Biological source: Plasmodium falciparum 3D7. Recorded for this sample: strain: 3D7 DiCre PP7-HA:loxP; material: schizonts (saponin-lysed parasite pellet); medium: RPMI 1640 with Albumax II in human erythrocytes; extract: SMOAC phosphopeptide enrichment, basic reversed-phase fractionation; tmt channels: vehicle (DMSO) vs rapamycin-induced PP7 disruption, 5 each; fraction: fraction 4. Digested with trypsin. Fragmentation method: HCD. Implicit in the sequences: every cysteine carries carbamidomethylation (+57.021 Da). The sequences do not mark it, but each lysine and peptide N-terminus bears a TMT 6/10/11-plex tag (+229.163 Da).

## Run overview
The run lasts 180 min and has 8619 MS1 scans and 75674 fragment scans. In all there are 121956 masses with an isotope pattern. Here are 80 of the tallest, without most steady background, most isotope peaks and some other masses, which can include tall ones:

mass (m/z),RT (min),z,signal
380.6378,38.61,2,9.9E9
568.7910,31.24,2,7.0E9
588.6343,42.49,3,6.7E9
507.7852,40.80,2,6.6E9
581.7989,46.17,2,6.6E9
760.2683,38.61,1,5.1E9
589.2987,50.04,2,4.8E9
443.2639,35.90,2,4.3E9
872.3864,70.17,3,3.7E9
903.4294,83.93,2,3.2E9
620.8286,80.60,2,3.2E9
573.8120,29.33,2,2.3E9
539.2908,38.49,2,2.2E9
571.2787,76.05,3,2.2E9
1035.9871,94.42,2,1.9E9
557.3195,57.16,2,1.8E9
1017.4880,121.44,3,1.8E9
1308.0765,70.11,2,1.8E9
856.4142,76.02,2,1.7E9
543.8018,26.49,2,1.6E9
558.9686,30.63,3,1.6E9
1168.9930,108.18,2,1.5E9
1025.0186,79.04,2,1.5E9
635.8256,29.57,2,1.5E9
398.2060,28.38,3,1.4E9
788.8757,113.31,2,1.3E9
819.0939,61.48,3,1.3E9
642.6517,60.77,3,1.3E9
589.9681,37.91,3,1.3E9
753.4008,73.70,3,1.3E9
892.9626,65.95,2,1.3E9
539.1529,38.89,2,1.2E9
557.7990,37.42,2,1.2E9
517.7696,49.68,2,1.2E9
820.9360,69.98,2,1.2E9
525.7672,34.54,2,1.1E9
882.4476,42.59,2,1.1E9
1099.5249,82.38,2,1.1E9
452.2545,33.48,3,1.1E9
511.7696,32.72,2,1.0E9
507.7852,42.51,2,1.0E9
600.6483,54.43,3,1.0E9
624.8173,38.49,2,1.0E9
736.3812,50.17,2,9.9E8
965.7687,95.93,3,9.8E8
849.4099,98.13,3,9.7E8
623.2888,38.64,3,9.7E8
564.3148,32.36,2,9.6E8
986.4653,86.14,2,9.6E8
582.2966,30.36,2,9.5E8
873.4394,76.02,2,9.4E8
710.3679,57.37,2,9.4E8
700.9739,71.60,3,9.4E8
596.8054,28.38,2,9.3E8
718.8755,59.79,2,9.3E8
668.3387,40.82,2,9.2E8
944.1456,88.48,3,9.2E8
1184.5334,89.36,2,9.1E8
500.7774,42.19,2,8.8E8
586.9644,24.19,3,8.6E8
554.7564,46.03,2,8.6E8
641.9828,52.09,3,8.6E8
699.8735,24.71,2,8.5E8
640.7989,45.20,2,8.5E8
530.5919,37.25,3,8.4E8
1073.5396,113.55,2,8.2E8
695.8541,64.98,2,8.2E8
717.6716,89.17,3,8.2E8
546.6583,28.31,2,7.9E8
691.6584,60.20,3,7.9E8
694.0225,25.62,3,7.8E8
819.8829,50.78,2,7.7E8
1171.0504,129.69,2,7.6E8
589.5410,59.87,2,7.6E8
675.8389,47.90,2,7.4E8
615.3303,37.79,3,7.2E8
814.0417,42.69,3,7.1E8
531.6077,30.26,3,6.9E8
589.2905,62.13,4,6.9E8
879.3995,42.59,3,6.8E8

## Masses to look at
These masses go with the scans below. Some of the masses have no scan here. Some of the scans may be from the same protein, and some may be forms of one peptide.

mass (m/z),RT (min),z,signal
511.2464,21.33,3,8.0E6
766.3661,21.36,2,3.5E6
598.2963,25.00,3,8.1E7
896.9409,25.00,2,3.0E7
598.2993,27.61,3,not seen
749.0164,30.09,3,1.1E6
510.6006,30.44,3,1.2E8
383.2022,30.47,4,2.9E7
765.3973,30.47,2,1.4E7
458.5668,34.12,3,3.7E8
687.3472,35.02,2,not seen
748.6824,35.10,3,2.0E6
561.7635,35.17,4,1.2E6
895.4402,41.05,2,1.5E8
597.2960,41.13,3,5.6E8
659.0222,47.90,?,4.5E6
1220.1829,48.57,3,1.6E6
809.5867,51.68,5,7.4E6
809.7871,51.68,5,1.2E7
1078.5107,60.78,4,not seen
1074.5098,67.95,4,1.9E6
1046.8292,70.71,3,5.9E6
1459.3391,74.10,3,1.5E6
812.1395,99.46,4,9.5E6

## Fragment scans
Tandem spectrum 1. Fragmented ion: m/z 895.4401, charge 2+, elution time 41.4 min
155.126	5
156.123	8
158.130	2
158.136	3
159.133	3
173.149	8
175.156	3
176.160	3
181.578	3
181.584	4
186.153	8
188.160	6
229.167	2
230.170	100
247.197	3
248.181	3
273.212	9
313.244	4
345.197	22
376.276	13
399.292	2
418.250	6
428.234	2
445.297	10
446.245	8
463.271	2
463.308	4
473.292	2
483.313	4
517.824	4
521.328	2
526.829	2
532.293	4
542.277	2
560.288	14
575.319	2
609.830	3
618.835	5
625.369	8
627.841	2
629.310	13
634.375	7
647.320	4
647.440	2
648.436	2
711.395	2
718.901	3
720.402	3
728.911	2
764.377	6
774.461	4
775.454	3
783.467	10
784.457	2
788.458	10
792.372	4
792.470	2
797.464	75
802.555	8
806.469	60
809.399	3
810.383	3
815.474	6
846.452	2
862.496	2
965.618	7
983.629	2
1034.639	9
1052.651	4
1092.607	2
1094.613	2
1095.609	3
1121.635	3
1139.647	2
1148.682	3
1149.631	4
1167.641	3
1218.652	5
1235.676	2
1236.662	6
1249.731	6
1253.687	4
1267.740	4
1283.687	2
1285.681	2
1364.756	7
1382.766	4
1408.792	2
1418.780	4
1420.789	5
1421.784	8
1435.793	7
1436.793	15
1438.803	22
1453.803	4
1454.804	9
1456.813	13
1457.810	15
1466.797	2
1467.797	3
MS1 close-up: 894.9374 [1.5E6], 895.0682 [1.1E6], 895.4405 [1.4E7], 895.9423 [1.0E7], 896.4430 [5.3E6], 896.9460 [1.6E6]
Interpretation: DTNS(ph)YKS(ph)K
Est. probability: 90%
Not ruled out: DT(ph)NSYKS(ph)K (5%)
The fragments leave the site open.
Fragment matches (top candidate):
* 230.170 = cleaved tag
* 345.197 = b1+
* 376.276 = y1+
* 418.250 = a2+
* 428.234 = b2-H2O+
* 445.297 = y2-H3PO4+
* 446.245 = b2+
* 483.313 = y4-H3PO4++
* 542.277 = b3-H2O+
* 560.288 = b3+
* 575.319 = b6-H3PO4++
* 629.310 = b4-H3PO4+
* 792.372 = b5-H3PO4+
* 802.555 = y3-H3PO4+
* 846.452 = parent-H3PO4++
* 965.618 = y4-H3PO4+
* 1149.631 = b6-H3PO4+

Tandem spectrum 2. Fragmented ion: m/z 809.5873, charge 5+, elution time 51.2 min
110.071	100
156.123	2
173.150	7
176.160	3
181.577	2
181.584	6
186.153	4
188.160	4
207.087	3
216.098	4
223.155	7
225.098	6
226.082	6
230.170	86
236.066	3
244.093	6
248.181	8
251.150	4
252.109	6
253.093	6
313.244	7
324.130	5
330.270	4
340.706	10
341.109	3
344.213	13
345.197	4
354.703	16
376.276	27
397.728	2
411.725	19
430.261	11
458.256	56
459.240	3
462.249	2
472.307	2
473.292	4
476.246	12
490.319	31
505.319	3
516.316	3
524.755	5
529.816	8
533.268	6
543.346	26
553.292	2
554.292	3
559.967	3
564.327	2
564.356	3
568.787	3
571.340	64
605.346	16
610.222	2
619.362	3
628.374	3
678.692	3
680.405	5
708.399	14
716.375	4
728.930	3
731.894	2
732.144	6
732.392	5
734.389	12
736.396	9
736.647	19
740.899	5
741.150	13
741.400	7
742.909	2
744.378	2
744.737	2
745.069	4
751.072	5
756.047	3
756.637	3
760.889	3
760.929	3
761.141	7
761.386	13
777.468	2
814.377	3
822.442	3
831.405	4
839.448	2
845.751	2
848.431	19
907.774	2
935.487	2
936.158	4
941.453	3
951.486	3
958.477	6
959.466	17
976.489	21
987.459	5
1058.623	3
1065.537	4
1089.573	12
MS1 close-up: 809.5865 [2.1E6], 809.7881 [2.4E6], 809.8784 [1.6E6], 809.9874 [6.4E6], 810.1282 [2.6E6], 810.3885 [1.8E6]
Interpretation: NNLHNENAS(ph)NKLNENTGNDADHIQNEDNK
Est. probability: 60%
Not ruled out: NNLHNENASNKLNENT(ph)GNDADHIQNEDNK (35%)
The fragments leave the site open.
Fragment matches (top candidate):
* 110.071 = imm(H)
* 216.098 = int(NT)
* 223.155 = int(LH-CO)
* 225.098 = int(DH-CO)
* 226.082 = int(NE-H2O)
* 230.170 = cleaved tag
* 244.093 = int(NE)
* 251.150 = int(LH)
* 252.109 = int(HN)
* 253.093 = int(DH)
* 324.130 = int(ADH)
* 344.213 = b1+
* 354.703 = b4++
* 376.276 = y1+
* 411.725 = b5++
* 430.261 = a2+
* 458.256 = b2+
* 472.307 = y2-H2O+
* 473.292 = y2-NH3+
* 476.246 = b6++
* 490.319 = y2+
* 524.755 = b7-NH3++
* 533.268 = b7++
* 543.346 = a3+
* 568.787 = b8++
* 571.340 = b3+
* 605.346 = y3+
* 680.405 = a4+
* 708.399 = b4+
* 716.375 = y4-H2O+
* 734.389 = y4+
* 822.442 = b5+
* 831.405 = y5-NH3+
* 848.431 = y5+
* 951.486 = b6+
* 958.477 = y6-H2O+
* 959.466 = y6-NH3+
* 976.489 = y6+
* 1065.537 = b7+
* 1089.573 = y7+

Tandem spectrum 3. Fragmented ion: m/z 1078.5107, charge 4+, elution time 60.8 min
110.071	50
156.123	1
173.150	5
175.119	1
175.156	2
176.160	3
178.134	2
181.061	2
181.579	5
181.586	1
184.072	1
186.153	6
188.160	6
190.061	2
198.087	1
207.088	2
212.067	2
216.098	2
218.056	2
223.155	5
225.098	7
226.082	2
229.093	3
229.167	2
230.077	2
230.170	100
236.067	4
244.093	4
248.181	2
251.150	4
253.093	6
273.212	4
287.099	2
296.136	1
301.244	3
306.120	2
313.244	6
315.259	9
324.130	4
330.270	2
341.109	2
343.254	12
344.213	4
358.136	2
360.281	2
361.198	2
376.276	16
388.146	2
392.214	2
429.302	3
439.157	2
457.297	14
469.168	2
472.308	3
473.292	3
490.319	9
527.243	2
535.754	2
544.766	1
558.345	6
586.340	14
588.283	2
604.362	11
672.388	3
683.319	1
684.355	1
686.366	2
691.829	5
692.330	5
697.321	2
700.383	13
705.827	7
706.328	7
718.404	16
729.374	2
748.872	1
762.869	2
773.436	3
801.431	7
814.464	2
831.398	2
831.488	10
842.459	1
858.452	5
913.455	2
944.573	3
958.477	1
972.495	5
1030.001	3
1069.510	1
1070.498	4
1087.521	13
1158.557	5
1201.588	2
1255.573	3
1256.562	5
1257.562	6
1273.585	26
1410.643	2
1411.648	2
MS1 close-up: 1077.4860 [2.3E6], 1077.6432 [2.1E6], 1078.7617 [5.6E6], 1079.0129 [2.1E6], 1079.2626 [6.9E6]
Interpretation: LNENTGNDADHIQNEDNKM(ox)SS(ph)QNNEIINNNK
Est. probability: 50%
Not ruled out: LNENTGNDADHIQNEDNKM(ox)S(ph)SQNNEIINNNK (50%)
The fragments leave the site open.
Fragment matches (top candidate):
* 110.071 = imm(H)
* 198.087 = int(NT-H2O)
* 216.098 = int(NT)
* 223.155 = int(HI-CO)
* 225.098 = int(DH-CO)
* 226.082 = int(NE-H2O)
* 229.093 = int(NN)
* 230.077 = int(ND)
* 230.170 = cleaved tag
* 244.093 = int(NE)
* 251.150 = int(HI)
* 253.093 = int(DH)
* 287.099 = int(GND)
* 315.259 = a1+
* 324.130 = int(ADH)
* 343.254 = b1+
* 358.136 = int(NEN)
* 376.276 = y1+
* 388.146 = int(TGND)
* 429.302 = a2+
* 439.157 = int(DADH)
* 457.297 = b2+
* 472.308 = y2-H2O+
* 473.292 = y2-NH3+
* 490.319 = y2+
* 558.345 = a3+
* 586.340 = b3+
* 604.362 = y3+
* 672.388 = a4+
* 700.383 = b4+
* 705.827 = b11++
* 706.328 = b11++ 13C
* 718.404 = y4+
* 773.436 = a5+
* 801.431 = b5+
* 814.464 = y5-NH3+
* 831.488 = y5+
* 858.452 = b6+
* 944.573 = y6+
* 972.495 = b7+
* 1069.510 = b8-H2O+
* 1070.498 = b8-NH3+
* 1087.521 = b8+
* 1158.557 = b9+
* 1255.573 = b10-H2O+
* 1256.562 = b10-NH3+
* 1257.562 = b10-NH3+ 13C
* 1273.585 = b10+
* 1410.643 = b11+
* 1411.648 = b11+ 13C

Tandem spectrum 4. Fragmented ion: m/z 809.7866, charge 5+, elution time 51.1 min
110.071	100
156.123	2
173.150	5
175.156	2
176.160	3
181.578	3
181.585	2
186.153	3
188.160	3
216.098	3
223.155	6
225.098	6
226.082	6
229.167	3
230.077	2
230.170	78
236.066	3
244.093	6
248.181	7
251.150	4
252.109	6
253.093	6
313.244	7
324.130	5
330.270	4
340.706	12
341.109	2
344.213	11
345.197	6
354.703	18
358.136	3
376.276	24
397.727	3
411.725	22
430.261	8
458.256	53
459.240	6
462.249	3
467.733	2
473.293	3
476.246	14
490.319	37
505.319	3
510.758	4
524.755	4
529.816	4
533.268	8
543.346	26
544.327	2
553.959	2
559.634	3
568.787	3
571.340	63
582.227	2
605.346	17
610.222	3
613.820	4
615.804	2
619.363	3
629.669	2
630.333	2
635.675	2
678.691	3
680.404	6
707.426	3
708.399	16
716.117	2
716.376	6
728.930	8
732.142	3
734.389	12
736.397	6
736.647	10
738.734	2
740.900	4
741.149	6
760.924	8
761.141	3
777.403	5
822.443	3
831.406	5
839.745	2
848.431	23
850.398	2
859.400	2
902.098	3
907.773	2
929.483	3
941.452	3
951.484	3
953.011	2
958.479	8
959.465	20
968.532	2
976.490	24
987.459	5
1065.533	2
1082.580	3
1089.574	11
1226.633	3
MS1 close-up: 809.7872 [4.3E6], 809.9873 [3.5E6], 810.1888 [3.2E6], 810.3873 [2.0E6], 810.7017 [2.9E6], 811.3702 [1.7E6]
Interpretation: NNLHNENAS(ph)NKLNENTGNDADHIQNEDNK selected as M+1
Est. probability: 50%
Not ruled out: NNLHNENASNKLNENT(ph)GNDADHIQNEDNK selected as M+1 (30%); NNLHNENAS(ph)NKLN(deam)ENTGNDADHIQNEDNK (5%)
Fragment matches (top candidate):
* 110.071 = imm(H)
* 216.098 = int(NT)
* 223.155 = int(LH-CO)
* 225.098 = int(DH-CO)
* 226.082 = int(NE-H2O)
* 230.077 = int(ND)
* 230.170 = cleaved tag
* 244.093 = int(NE)
* 251.150 = int(LH)
* 252.109 = int(HN)
* 253.093 = int(DH)
* 324.130 = int(ADH)
* 344.213 = b1+
* 354.703 = b4++
* 358.136 = int(NEN)
* 376.276 = y1+
* 411.725 = b5++
* 430.261 = a2+
* 458.256 = b2+
* 467.733 = b6-NH3++
* 473.293 = y2-NH3+
* 476.246 = b6++
* 490.319 = y2+
* 524.755 = b7-NH3++
* 533.268 = b7++
* 543.346 = a3+
* 568.787 = b8++
* 571.340 = b3+
* 605.346 = y3+
* 613.820 = y8++
* 680.404 = a4+
* 708.399 = b4+
* 716.376 = y4-H2O+
* 734.389 = y4+
* 822.443 = b5+
* 831.406 = y5-NH3+
* 848.431 = y5+
* 951.484 = b6+
* 958.479 = y6-H2O+
* 959.465 = y6-NH3+
* 976.490 = y6+
* 1065.533 = b7+
* 1089.574 = y7+
* 1226.633 = y8+

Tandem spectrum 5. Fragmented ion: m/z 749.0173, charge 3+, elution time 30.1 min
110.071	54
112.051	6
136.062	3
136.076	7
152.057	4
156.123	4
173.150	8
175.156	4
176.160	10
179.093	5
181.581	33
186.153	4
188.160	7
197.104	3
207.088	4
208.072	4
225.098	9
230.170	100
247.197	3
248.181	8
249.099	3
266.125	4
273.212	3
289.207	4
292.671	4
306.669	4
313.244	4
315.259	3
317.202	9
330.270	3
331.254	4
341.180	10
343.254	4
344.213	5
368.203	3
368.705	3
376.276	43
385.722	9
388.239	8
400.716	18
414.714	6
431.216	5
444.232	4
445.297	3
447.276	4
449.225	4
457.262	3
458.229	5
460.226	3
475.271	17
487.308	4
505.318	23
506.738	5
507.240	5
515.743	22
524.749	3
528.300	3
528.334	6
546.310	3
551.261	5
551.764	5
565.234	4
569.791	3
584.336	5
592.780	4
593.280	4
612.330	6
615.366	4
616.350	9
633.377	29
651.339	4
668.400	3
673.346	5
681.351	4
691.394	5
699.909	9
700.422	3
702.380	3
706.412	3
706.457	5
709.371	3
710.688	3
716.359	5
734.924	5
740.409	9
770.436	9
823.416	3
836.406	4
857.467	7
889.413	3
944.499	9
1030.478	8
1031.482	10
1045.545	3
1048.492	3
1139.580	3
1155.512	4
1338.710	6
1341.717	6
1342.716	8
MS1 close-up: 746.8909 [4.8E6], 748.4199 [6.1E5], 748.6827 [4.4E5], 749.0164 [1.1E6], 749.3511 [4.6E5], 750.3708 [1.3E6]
Interpretation: SASHS(ph)FSDATSSHQEK selected as M+1
Est. probability: 98%
Fragment matches:
* 110.071 = imm(H)
* 197.104 = int(SH-CO)
* 207.088 = int(SH-H2O)
* 225.098 = int(SH)
* 230.170 = cleaved tag
* 266.125 = int(HQ)
* 289.207 = a1+
* 306.669 = b4++
* 317.202 = b1+
* 341.180 = b5-H3PO4++
* 376.276 = y1+
* 385.722 = y4++
* 388.239 = b2+
* 414.714 = b6-H3PO4++
* 447.276 = a3+
* 457.262 = b3-H2O+
* 458.229 = b7-H3PO4++
* 475.271 = b3+
* 487.308 = y2-H2O+
* 505.318 = y2+
* 515.743 = b8-H3PO4++
* 551.261 = b9-H3PO4++
* 551.764 = b9-H3PO4++ 13C
* 584.336 = a4+
* 612.330 = b4+
* 615.366 = y3-H2O+
* 616.350 = y3-NH3+
* 633.377 = y3+
* 681.351 = b5-H3PO4+
* 770.436 = y4+
* 836.406 = y13-H3PO4++
* 857.467 = y5+
* 944.499 = y6+
* 1030.478 = b8-H3PO4+
* 1031.482 = b8-H3PO4+ 13C
* 1045.545 = y7+

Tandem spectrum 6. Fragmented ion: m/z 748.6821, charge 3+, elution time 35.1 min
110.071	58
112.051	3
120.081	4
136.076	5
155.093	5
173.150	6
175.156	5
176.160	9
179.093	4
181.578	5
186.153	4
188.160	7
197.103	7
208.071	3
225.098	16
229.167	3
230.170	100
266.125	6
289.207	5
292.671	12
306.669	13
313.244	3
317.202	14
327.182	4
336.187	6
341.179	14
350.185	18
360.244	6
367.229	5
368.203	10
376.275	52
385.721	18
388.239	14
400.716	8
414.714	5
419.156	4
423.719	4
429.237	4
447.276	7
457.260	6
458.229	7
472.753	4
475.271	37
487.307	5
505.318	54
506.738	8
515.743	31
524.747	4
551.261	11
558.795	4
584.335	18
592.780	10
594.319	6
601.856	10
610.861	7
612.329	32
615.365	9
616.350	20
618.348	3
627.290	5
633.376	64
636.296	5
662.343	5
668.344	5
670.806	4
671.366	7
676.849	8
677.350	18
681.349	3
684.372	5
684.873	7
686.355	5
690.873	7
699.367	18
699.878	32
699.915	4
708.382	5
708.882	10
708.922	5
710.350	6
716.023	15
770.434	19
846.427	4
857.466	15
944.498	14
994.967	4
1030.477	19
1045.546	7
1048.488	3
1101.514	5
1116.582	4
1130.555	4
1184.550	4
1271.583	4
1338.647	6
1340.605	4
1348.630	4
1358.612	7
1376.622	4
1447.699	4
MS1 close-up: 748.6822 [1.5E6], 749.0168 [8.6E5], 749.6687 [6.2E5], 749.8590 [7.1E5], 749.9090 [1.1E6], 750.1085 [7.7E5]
Interpretation: SASHSFS(ph)DATSSHQEK
Est. probability: 98%
Fragment matches:
* 110.071 = imm(H)
* 120.081 = imm(F)
* 197.103 = int(SH-CO)
* 225.098 = int(SH)
* 230.170 = cleaved tag
* 266.125 = int(HQ)
* 289.207 = a1+
* 306.669 = b4++
* 317.202 = b1+
* 341.179 = b5-H2O++
* 350.185 = b5++
* 360.244 = a2+
* 376.275 = y1+
* 385.721 = y4++
* 388.239 = b2+
* 414.714 = b6-H2O++
* 423.719 = b6++
* 429.237 = y5++
* 447.276 = a3+
* 457.260 = b3-H2O+
* 458.229 = b7-H3PO4++
* 472.753 = y6++
* 475.271 = b3+
* 487.307 = y2-H2O+
* 505.318 = y2+
* 515.743 = b8-H3PO4++
* 551.261 = b9-H3PO4++
* 558.795 = y8++
* 584.335 = a4+
* 594.319 = b4-H2O+
* 612.329 = b4+
* 615.365 = y3-H2O+
* 616.350 = y3-NH3+
* 633.376 = y3+
* 671.366 = a5+
* 681.349 = b5-H2O+
* 699.367 = b5+
* 716.023 = parent-H3PO4+++
* 770.434 = y4+
* 846.427 = b6+
* 857.466 = y5+
* 944.498 = y6+
* 1030.477 = b8-H3PO4+
* 1045.546 = y7+
* 1101.514 = b9-H3PO4+
* 1116.582 = y8+
* 1376.622 = b12-H3PO4+
* 1447.699 = y11-H3PO4+

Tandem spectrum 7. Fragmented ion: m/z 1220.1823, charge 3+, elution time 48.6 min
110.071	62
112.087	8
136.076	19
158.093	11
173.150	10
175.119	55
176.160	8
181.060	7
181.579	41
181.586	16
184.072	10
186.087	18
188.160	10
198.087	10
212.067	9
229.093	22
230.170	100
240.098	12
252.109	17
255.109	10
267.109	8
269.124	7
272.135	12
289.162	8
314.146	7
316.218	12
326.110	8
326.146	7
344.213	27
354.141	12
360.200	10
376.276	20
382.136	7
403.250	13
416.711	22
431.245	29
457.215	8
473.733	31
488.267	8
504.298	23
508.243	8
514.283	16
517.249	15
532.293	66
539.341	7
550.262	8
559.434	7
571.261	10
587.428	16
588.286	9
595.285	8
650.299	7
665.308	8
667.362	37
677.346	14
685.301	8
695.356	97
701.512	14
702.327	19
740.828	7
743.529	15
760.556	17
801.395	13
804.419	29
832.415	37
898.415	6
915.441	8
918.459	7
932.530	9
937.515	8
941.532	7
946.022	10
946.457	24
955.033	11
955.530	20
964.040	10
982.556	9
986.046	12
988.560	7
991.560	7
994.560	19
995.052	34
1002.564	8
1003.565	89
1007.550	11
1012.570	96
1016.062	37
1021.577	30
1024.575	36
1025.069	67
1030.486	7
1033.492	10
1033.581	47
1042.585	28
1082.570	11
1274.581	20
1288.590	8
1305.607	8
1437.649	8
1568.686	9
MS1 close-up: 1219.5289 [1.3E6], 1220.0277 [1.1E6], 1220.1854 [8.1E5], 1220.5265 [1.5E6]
Interpretation: NSTYHNSTS(ph)NM(ox)NINADMYGSTNNVNNNANR selected as M+1
Est. probability: 55%
Not ruled out: NSTYHNST(ph)SNM(ox)NINADMYGSTNNVNNNANR selected as M+1 (35%)
The fragments leave the site open.
Fragment matches (top candidate):
* 110.071 = imm(H)
* 112.087 = imm(R-NH3)
* 136.076 = imm(Y)
* 158.093 = y1-NH3+
* 175.119 = y1+
* 230.170 = cleaved tag
* 272.135 = y2-NH3+
* 289.162 = y2+
* 316.218 = a1+
* 344.213 = b1+
* 360.200 = y3+
* 403.250 = a2+
* 416.711 = b5++
* 431.245 = b2+
* 457.215 = y4-NH3+
* 473.733 = b6++
* 504.298 = a3+
* 508.243 = b7-H2O++
* 514.283 = b3-H2O+
* 517.249 = b7++
* 532.293 = b3+
* 571.261 = y5-NH3+
* 588.286 = y5+
* 667.362 = a4+
* 677.346 = b4-H2O+
* 685.301 = y6-NH3+
* 695.356 = b4+
* 702.327 = y6+
* 801.395 = y7+
* 804.419 = a5+
* 832.415 = b5+
* 898.415 = y8-NH3+
* 915.441 = y8+
* 918.459 = a6+
* 946.457 = b6+
* 1033.492 = b7+
* 1274.581 = y12+
* 1437.649 = y13+
* 1568.686 = y14+

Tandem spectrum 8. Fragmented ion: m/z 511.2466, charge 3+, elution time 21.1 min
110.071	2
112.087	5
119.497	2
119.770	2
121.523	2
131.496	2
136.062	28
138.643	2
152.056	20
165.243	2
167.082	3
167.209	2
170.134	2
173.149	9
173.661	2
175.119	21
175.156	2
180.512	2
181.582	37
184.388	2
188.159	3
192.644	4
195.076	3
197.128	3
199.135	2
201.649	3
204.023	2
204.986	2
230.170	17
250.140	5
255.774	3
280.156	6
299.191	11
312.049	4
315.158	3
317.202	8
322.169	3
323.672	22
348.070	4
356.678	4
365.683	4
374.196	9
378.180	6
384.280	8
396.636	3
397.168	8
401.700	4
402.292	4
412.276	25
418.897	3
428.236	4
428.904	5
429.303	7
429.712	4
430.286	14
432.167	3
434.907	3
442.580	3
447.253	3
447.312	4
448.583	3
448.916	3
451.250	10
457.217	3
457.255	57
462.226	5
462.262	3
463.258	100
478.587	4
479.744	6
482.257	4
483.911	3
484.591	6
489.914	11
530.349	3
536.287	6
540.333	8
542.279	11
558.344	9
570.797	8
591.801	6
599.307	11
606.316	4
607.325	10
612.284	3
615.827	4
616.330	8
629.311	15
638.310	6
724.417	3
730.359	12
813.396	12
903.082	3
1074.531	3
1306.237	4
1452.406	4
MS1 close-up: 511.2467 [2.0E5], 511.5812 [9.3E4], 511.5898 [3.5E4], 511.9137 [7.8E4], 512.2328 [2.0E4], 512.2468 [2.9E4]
Interpretation: S(ph)IQM(ox)TSNNRR
Est. probability: 98%
Fragment matches:
* 112.087 = imm(R-NH3)
* 175.119 = y1+
* 230.170 = cleaved tag
* 280.156 = y4++
* 315.158 = y5-NH3++
* 323.672 = y5++
* 365.683 = y6-NH3++
* 374.196 = y6++
* 397.168 = b1+
* 412.276 = b2-H3PO4+
* 428.236 = y3-NH3+
* 478.587 = parent-H3PO4+++
* 482.257 = a2+
* 489.914 = parent-CH4SO+++
* 540.333 = b3-H3PO4+
* 542.279 = y4-NH3+
* 629.311 = y5-NH3+
* 638.310 = b3+
* 730.359 = y6-NH3+

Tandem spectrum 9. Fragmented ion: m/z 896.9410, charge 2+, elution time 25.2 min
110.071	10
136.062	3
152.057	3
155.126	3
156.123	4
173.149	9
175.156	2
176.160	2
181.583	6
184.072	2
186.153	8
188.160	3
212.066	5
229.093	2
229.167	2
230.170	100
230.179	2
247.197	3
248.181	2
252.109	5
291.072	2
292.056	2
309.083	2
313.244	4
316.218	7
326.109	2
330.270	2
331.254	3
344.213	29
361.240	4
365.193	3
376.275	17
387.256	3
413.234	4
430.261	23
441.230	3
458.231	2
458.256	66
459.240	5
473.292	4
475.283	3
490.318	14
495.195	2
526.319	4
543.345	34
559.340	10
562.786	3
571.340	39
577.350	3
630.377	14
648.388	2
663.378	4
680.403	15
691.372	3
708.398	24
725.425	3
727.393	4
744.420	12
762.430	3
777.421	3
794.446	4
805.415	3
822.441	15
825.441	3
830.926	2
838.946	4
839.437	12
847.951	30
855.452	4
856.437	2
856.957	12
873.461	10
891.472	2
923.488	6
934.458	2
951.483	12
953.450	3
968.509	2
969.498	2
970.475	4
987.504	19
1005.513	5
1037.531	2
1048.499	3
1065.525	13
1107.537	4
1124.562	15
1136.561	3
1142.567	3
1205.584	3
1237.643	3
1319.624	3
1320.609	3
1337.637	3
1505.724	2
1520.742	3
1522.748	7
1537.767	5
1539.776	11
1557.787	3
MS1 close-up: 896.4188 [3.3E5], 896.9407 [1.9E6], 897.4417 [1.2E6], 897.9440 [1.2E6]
Interpretation: NNLHNENAS(ph)NK
Est. probability: 99%
Fragment matches:
* 110.071 = imm(H)
* 230.170 = cleaved tag
* 252.109 = int(HN)
* 316.218 = a1+
* 344.213 = b1+
* 365.193 = int(NLH)
* 376.275 = y1+
* 430.261 = a2+
* 441.230 = b2-NH3+
* 458.256 = b2+
* 473.292 = y2-NH3+
* 490.318 = y2+
* 495.195 = int(HNEN)
* 543.345 = a3+
* 559.340 = y3-H3PO4+
* 562.786 = y8-H3PO4++
* 571.340 = b3+
* 630.377 = y4-H3PO4+
* 680.403 = a4+
* 691.372 = b4-NH3+
* 708.398 = b4+
* 744.420 = y5-H3PO4+
* 794.446 = a5+
* 805.415 = b5-NH3+
* 822.441 = b5+
* 847.951 = parent-H3PO4++
* 873.461 = y6-H3PO4+
* 923.488 = a6+
* 934.458 = b6-NH3+
* 951.483 = b6+
* 987.504 = y7-H3PO4+
* 1037.531 = a7+
* 1048.499 = b7-NH3+
* 1065.525 = b7+
* 1124.562 = y8-H3PO4+
* 1136.561 = b8+
* 1205.584 = b9-H3PO4+
* 1237.643 = y9-H3PO4+
* 1319.624 = b10-H3PO4+

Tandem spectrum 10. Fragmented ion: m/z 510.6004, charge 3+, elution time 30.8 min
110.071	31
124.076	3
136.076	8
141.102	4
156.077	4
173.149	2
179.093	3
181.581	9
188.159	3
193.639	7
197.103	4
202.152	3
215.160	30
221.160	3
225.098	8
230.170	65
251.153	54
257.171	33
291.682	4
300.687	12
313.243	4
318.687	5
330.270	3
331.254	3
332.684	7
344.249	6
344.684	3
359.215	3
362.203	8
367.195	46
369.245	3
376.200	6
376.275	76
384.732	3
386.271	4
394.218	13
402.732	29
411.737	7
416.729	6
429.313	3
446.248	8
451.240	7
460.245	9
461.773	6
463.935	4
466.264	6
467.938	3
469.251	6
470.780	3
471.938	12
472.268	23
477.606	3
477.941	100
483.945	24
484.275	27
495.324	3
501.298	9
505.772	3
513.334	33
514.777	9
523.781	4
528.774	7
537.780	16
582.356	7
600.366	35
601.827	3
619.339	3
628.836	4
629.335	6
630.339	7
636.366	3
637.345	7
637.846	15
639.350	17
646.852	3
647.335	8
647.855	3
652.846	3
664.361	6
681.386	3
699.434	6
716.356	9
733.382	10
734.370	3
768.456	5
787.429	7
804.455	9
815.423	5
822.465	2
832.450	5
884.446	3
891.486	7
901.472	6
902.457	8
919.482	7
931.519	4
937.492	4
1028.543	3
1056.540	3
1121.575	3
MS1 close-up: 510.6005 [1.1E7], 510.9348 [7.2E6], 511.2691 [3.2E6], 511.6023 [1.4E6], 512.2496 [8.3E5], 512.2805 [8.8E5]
Interpretation: RDYS(ph)VSHK
Est. probability: 99%
Fragment matches:
* 110.071 = imm(H)
* 136.076 = imm(Y)
* 193.639 = b1++
* 197.103 = int(SH-CO)
* 225.098 = int(SH)
* 230.170 = cleaved tag
* 251.153 = b2++
* 257.171 = y2++
* 291.682 = y3-H2O++
* 300.687 = y3++
* 332.684 = b3++
* 367.195 = b4-H3PO4++
* 376.275 = y1+
* 384.732 = y5-H3PO4++
* 386.271 = b1+
* 416.729 = b5-H3PO4++
* 460.245 = b6-H3PO4++
* 466.264 = y6-H3PO4++
* 477.941 = parent-H3PO4+++
* 484.275 = b2-NH3+
* 495.324 = y2-H2O+
* 501.298 = b2+
* 513.334 = y2+
* 523.781 = y7-H3PO4++
* 528.774 = b7-H3PO4++
* 582.356 = y3-H2O+
* 600.366 = y3+
* 636.366 = a3+
* 647.335 = b3-NH3+
* 664.361 = b3+
* 699.434 = y4+
* 733.382 = b4-H3PO4+
* 768.456 = y5-H3PO4+
* 832.450 = b5-H3PO4+
* 919.482 = b6-H3PO4+
* 931.519 = y6-H3PO4+
* 1056.540 = b7-H3PO4+

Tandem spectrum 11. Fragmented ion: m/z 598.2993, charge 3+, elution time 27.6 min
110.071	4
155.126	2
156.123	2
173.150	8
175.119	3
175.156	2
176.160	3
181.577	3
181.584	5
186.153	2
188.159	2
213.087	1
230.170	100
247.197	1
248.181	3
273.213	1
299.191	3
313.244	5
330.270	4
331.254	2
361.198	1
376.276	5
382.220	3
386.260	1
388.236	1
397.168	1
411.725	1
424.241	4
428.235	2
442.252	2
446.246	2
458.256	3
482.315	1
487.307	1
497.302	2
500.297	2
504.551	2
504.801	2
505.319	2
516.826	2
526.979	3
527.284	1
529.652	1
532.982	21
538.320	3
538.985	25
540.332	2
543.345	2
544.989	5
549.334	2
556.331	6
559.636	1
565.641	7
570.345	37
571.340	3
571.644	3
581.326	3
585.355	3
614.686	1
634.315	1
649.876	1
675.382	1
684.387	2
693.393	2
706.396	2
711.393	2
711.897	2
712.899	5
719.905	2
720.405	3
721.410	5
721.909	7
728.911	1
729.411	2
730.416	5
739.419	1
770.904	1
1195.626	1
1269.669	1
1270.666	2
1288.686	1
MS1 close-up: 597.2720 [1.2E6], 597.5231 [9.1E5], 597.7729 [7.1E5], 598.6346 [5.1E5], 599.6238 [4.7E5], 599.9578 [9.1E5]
Same neutral mass as scan 9, in a different charge state, but 2 min later. Recurring here: scan 9's b2+, b3+ and y1+.
Interpretation: NNLHNENAS(ph)NK
Est. probability: 75%
Not ruled out: another sequence or form (25%)
Fragment matches:
* 110.071 = imm(H)
* 230.170 = cleaved tag
* 376.276 = y1+
* 411.725 = b5++
* 458.256 = b2+
* 543.345 = a3+
* 565.641 = parent-H3PO4+++
* 571.340 = b3+

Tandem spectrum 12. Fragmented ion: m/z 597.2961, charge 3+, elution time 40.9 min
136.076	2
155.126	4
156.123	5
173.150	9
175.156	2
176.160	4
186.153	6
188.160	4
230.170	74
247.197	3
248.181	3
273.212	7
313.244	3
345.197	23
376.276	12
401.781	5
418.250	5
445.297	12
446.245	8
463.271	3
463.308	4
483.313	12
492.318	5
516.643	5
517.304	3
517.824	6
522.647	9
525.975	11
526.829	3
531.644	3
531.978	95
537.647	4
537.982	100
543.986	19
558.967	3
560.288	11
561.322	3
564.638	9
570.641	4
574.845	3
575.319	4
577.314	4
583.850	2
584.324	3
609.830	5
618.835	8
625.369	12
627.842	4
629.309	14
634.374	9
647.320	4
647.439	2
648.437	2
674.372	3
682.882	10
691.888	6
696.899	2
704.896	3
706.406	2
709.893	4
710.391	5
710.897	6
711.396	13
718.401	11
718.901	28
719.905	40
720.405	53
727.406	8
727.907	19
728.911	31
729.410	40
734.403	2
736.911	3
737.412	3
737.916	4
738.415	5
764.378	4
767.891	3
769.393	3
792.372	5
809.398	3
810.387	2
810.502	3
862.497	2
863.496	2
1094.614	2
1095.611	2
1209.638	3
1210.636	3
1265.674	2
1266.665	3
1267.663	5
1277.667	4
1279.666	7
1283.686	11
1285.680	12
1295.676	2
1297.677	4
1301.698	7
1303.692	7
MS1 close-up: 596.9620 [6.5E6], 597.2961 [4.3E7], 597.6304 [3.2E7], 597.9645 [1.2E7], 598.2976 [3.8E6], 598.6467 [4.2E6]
Same neutral mass as scan 1, at another charge. Shared peaks include that scan's b1+, b2+, b3+ and y1+.
Interpretation: DTNS(ph)YKS(ph)K
Est. probability: 85%
Not ruled out: another sequence or form (15%)
Fragment matches:
* 136.076 = imm(Y)
* 230.170 = cleaved tag
* 345.197 = b1+
* 376.276 = y1+
* 401.781 = y3-H3PO4++
* 418.250 = a2+
* 445.297 = y2-H3PO4+
* 446.245 = b2+
* 483.313 = y4-H3PO4++
* 560.288 = b3+
* 564.638 = parent-H3PO4+++
* 575.319 = b6-H3PO4++
* 629.309 = b4-H3PO4+
* 792.372 = b5-H3PO4+

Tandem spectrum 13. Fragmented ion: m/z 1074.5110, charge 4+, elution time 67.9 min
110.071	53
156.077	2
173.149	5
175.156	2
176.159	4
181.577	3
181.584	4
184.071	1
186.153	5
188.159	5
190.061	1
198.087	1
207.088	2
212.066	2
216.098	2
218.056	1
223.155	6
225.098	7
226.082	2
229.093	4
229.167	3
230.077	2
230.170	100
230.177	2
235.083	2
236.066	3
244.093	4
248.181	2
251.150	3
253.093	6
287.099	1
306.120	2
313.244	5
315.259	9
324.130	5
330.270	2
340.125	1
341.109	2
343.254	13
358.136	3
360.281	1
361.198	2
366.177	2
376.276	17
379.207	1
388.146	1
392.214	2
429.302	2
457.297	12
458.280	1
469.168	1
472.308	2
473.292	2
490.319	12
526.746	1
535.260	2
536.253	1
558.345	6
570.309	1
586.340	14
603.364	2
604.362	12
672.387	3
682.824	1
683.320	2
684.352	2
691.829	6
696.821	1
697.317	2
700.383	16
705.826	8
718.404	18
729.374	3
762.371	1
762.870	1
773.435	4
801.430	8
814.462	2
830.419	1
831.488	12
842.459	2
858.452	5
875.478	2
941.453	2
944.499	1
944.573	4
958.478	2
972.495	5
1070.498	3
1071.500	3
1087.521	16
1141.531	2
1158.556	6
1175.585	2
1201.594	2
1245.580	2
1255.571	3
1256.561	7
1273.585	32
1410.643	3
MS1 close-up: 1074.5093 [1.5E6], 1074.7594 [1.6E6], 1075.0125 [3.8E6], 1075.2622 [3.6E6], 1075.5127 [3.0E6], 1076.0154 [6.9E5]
Interpretation: LNENTGNDADHIQNEDNKMS(ph)SQNNEIINNNK
Est. probability: 50%
Not ruled out: LNENTGNDADHIQNEDNKMSS(ph)QNNEIINNNK (50%)
The fragments leave the site open.
Fragment matches (top candidate):
* 110.071 = imm(H)
* 198.087 = int(NT-H2O)
* 216.098 = int(NT)
* 223.155 = int(HI-CO)
* 225.098 = int(DH-CO)
* 226.082 = int(NE-H2O)
* 229.093 = int(NN)
* 230.077 = int(ND)
* 230.170 = cleaved tag
* 244.093 = int(NE)
* 251.150 = int(HI)
* 253.093 = int(DH)
* 287.099 = int(GND)
* 315.259 = a1+
* 324.130 = int(ADH)
* 340.125 = int(NEN-H2O)
* 343.254 = b1+
* 358.136 = int(NEN)
* 366.177 = int(DHI)
* 376.276 = y1+
* 379.207 = int(HIQ)
* 388.146 = int(TGND)
* 429.302 = a2+
* 457.297 = b2+
* 472.308 = y2-H2O+
* 473.292 = y2-NH3+
* 490.319 = y2+
* 558.345 = a3+
* 586.340 = b3+
* 604.362 = y3+
* 672.387 = a4+
* 696.821 = b11-H2O++
* 697.317 = b11-NH3++
* 700.383 = b4+
* 705.826 = b11++
* 718.404 = y4+
* 762.371 = b12++
* 762.870 = b12++ 13C
* 773.435 = a5+
* 801.430 = b5+
* 814.462 = y5-NH3+
* 831.488 = y5+
* 858.452 = b6+
* 944.499 = a7+
* 944.573 = y6+
* 972.495 = b7+
* 1070.498 = b8-NH3+
* 1071.500 = b8-NH3+ 13C
* 1087.521 = b8+
* 1141.531 = b9-NH3+
* 1158.556 = b9+
* 1255.571 = b10-H2O+
* 1256.561 = b10-NH3+
* 1273.585 = b10+
* 1410.643 = b11+

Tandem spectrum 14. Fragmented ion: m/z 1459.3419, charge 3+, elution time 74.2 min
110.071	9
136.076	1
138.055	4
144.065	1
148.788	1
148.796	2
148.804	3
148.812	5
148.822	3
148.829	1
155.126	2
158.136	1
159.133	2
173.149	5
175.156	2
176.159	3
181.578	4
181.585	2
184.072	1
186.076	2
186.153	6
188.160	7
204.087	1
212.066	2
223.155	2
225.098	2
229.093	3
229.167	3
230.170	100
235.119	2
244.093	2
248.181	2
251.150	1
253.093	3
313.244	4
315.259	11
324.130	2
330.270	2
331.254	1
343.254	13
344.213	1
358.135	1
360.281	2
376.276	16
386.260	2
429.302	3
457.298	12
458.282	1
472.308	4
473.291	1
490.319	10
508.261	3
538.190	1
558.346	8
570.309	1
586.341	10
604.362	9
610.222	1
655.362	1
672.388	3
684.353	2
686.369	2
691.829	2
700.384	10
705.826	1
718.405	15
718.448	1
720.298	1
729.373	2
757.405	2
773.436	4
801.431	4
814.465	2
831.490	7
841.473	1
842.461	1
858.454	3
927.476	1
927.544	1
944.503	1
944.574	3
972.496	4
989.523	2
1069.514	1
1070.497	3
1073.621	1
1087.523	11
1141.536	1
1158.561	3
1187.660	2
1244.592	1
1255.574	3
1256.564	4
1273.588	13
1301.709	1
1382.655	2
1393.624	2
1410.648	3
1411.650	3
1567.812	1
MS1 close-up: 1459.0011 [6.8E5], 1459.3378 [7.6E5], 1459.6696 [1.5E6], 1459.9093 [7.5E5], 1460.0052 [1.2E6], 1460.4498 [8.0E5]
Interpretation: LNENTGNDADHIQNEDNKMS(ph)S(ph)QNNEIINNNK selected as M+1
Est. probability: 90%
Fragment matches:
* 110.071 = imm(H)
* 223.155 = int(HI-CO)
* 225.098 = int(DH-CO)
* 229.093 = int(NN)
* 230.170 = cleaved tag
* 244.093 = int(NE)
* 251.150 = int(HI)
* 253.093 = int(DH)
* 315.259 = a1+
* 324.130 = int(ADH)
* 343.254 = b1+
* 358.135 = int(NEN)
* 376.276 = y1+
* 429.302 = a2+
* 457.298 = b2+
* 472.308 = y2-H2O+
* 473.291 = y2-NH3+
* 490.319 = y2+
* 558.346 = a3+
* 586.341 = b3+
* 604.362 = y3+
* 672.388 = a4+
* 700.384 = b4+
* 705.826 = b11++
* 718.405 = y4+
* 773.436 = a5+
* 801.431 = b5+
* 814.465 = y5-NH3+
* 831.490 = y5+
* 858.454 = b6+
* 927.544 = y6-NH3+
* 944.503 = a7+
* 944.574 = y6+
* 972.496 = b7+
* 1069.514 = b8-H2O+
* 1070.497 = b8-NH3+
* 1073.621 = y7+
* 1087.523 = b8+
* 1141.536 = b9-NH3+
* 1158.561 = b9+
* 1187.660 = y8+
* 1255.574 = b10-H2O+
* 1256.564 = b10-NH3+
* 1273.588 = b10+
* 1301.709 = y9+
* 1382.655 = a11+
* 1393.624 = b11-NH3+
* 1410.648 = b11+
* 1411.650 = b11+ 13C

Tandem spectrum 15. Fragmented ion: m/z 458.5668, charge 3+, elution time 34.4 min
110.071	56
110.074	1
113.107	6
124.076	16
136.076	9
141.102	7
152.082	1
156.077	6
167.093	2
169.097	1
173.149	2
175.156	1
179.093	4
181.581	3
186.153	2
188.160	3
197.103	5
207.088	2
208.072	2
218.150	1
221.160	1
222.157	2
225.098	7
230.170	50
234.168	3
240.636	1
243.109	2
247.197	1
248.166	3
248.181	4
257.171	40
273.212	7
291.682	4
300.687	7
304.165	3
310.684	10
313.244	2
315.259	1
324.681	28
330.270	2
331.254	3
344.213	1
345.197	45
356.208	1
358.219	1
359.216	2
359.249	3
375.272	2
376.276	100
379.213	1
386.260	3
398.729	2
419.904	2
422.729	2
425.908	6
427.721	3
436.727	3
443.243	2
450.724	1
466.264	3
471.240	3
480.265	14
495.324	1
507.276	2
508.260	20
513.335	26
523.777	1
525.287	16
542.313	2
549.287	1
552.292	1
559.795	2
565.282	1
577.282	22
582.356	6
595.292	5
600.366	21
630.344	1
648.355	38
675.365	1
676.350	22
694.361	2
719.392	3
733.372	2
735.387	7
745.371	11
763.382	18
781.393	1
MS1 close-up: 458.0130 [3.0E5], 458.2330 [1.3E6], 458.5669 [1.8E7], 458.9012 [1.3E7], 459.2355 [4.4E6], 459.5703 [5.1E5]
Compared with scan 10, the neutral mass is about 156.10 Da lighter. Recurring here: scan 10's y1+, y2+, y2++, y3+ and y3++. Shifted by that mass: that scan's b2+ to 345.197 (b1+ here), b3+ to 508.260 (b2+ here).
Interpretation: DYS(ph)VSHK
Est. probability: 75%
Not ruled out: DYSVS(ph)HK (20%)
The fragments leave the site open.
Fragment matches (top candidate):
* 110.071 = imm(H)
* 136.076 = imm(Y)
* 197.103 = int(SH-CO)
* 207.088 = int(SH-H2O)
* 225.098 = int(SH)
* 230.170 = cleaved tag
* 257.171 = y2++
* 291.682 = y3-H2O++
* 300.687 = y3++
* 345.197 = b1+
* 359.249 = y1-NH3+
* 376.276 = y1+
* 425.908 = parent-H3PO4+++
* 450.724 = b6-H3PO4++
* 466.264 = y6-H3PO4++
* 480.265 = a2+
* 495.324 = y2-H2O+
* 508.260 = b2+
* 513.335 = y2+
* 577.282 = b3-H3PO4+
* 582.356 = y3-H2O+
* 600.366 = y3+
* 676.350 = b4-H3PO4+
* 763.382 = b5-H3PO4+

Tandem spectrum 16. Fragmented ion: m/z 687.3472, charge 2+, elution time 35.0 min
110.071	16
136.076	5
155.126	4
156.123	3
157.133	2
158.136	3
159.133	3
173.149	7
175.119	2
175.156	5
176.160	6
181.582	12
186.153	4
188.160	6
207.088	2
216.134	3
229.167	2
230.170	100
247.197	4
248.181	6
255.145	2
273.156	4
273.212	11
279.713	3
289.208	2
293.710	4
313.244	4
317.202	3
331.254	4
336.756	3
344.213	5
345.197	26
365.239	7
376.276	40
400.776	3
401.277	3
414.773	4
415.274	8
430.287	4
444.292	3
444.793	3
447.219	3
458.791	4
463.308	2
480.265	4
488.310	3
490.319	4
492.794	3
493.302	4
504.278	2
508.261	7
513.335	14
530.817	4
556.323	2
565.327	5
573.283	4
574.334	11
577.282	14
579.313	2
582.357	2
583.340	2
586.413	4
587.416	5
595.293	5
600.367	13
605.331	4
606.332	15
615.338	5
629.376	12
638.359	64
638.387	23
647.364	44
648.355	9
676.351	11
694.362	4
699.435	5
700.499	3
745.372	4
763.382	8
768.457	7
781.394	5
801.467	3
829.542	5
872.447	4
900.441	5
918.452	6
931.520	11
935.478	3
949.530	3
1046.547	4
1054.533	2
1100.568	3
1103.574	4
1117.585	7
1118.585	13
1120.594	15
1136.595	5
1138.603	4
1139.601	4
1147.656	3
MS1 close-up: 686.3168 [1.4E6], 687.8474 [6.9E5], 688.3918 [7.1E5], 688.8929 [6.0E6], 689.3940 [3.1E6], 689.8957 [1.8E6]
Against scan 10, this peptide measures about 156.10 Da lighter. The peaks in common include that scan's y1+, y2+, y3+ and y4+. Shifted by that mass: scan 10's b2+ to 345.197 (b1+ here), b3+ to 508.261 (b2+ here).
Interpretation: DYS(ph)VSHK
Est. probability: 98%
Fragment matches:
* 110.071 = imm(H)
* 136.076 = imm(Y)
* 230.170 = cleaved tag
* 317.202 = a1+
* 345.197 = b1+
* 376.276 = y1+
* 480.265 = a2+
* 508.261 = b2+
* 513.335 = y2+
* 577.282 = b3-H3PO4+
* 582.357 = y3-H2O+
* 583.340 = y3-NH3+
* 600.367 = y3+
* 638.359 = parent-H3PO4++
* 676.351 = b4-H3PO4+
* 699.435 = y4+
* 763.382 = b5-H3PO4+
* 768.457 = y5-H3PO4+
* 900.441 = b6-H3PO4+
* 931.520 = y6-H3PO4+

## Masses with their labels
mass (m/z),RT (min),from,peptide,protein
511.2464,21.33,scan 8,S(ph)IQM(ox)TSNNRR,"Ubiquitin-like protein, putative (Q8I2T2)"
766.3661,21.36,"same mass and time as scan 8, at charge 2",S(ph)IQM(ox)TSNNRR,"Ubiquitin-like protein, putative (Q8I2T2)"
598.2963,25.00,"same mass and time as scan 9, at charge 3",NNLHNENAS(ph)NK,"Ubiquitin-like protein, putative (Q8I2T2)"
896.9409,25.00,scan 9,NNLHNENAS(ph)NK,"Ubiquitin-like protein, putative (Q8I2T2)"
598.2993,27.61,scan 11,NNLHNENAS(ph)NK (uncertain),"Ubiquitin-like protein, putative (Q8I2T2), if the peptide is right"
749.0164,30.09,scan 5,SASHS(ph)FSDATSSHQEK selected as M+1,"Ubiquitin-like protein, putative (Q8I2T2)"
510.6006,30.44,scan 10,RDYS(ph)VSHK,"Ubiquitin-like protein, putative (Q8I2T2)"
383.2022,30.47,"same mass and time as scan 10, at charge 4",RDYS(ph)VSHK,"Ubiquitin-like protein, putative (Q8I2T2)"
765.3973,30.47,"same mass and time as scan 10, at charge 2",RDYS(ph)VSHK,"Ubiquitin-like protein, putative (Q8I2T2)"
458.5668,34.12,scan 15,DYS(ph)VSHK (site uncertain),"Ubiquitin-like protein, putative (Q8I2T2)"
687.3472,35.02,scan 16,DYS(ph)VSHK,"Ubiquitin-like protein, putative (Q8I2T2)"
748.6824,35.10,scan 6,SASHSFS(ph)DATSSHQEK,"Ubiquitin-like protein, putative (Q8I2T2)"
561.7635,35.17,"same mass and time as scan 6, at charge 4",SASHSFS(ph)DATSSHQEK,"Ubiquitin-like protein, putative (Q8I2T2)"
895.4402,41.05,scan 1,DTNS(ph)YKS(ph)K (site uncertain),"Ubiquitin-like protein, putative (Q8I2T2)"
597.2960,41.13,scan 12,DTNS(ph)YKS(ph)K,"Ubiquitin-like protein, putative (Q8I2T2)"
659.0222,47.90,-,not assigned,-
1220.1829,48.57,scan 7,NSTYHNSTS(ph)NM(ox)NINADMYGSTNNVNNNANR selected as M+1 (site uncertain),"Ubiquitin-like protein, putative (Q8I2T2)"
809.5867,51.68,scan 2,NNLHNENAS(ph)NKLNENTGNDADHIQNEDNK (site uncertain),"Ubiquitin-like protein, putative (Q8I2T2)"
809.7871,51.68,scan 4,NNLHNENAS(ph)NKLNENTGNDADHIQNEDNK selected as M+1 (modification uncertain),"Ubiquitin-like protein, putative (Q8I2T2)"
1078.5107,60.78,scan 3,LNENTGNDADHIQNEDNKM(ox)SS(ph)QNNEIINNNK (site uncertain),"Ubiquitin-like protein, putative (Q8I2T2)"
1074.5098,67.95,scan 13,LNENTGNDADHIQNEDNKMS(ph)SQNNEIINNNK (site uncertain),"Ubiquitin-like protein, putative (Q8I2T2)"
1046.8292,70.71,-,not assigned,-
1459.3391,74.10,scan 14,LNENTGNDADHIQNEDNKMS(ph)S(ph)QNNEIINNNK selected as M+1,"Ubiquitin-like protein, putative (Q8I2T2)"
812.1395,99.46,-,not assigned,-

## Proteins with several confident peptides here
- Scans 1, 2, 3, 4, 5, 6, 7, 8, 9, 10, 12, 13, 14, 15 and 16: 9 peptides of Ubiquitin-like protein, putative (PF3D7_0922100, Q8I2T2). These scans cover residues 780-789, 997-1026, 1070-1077, 1196-1219 and 1224-1265 of its 1542 residues. Scan 11 may belong here too.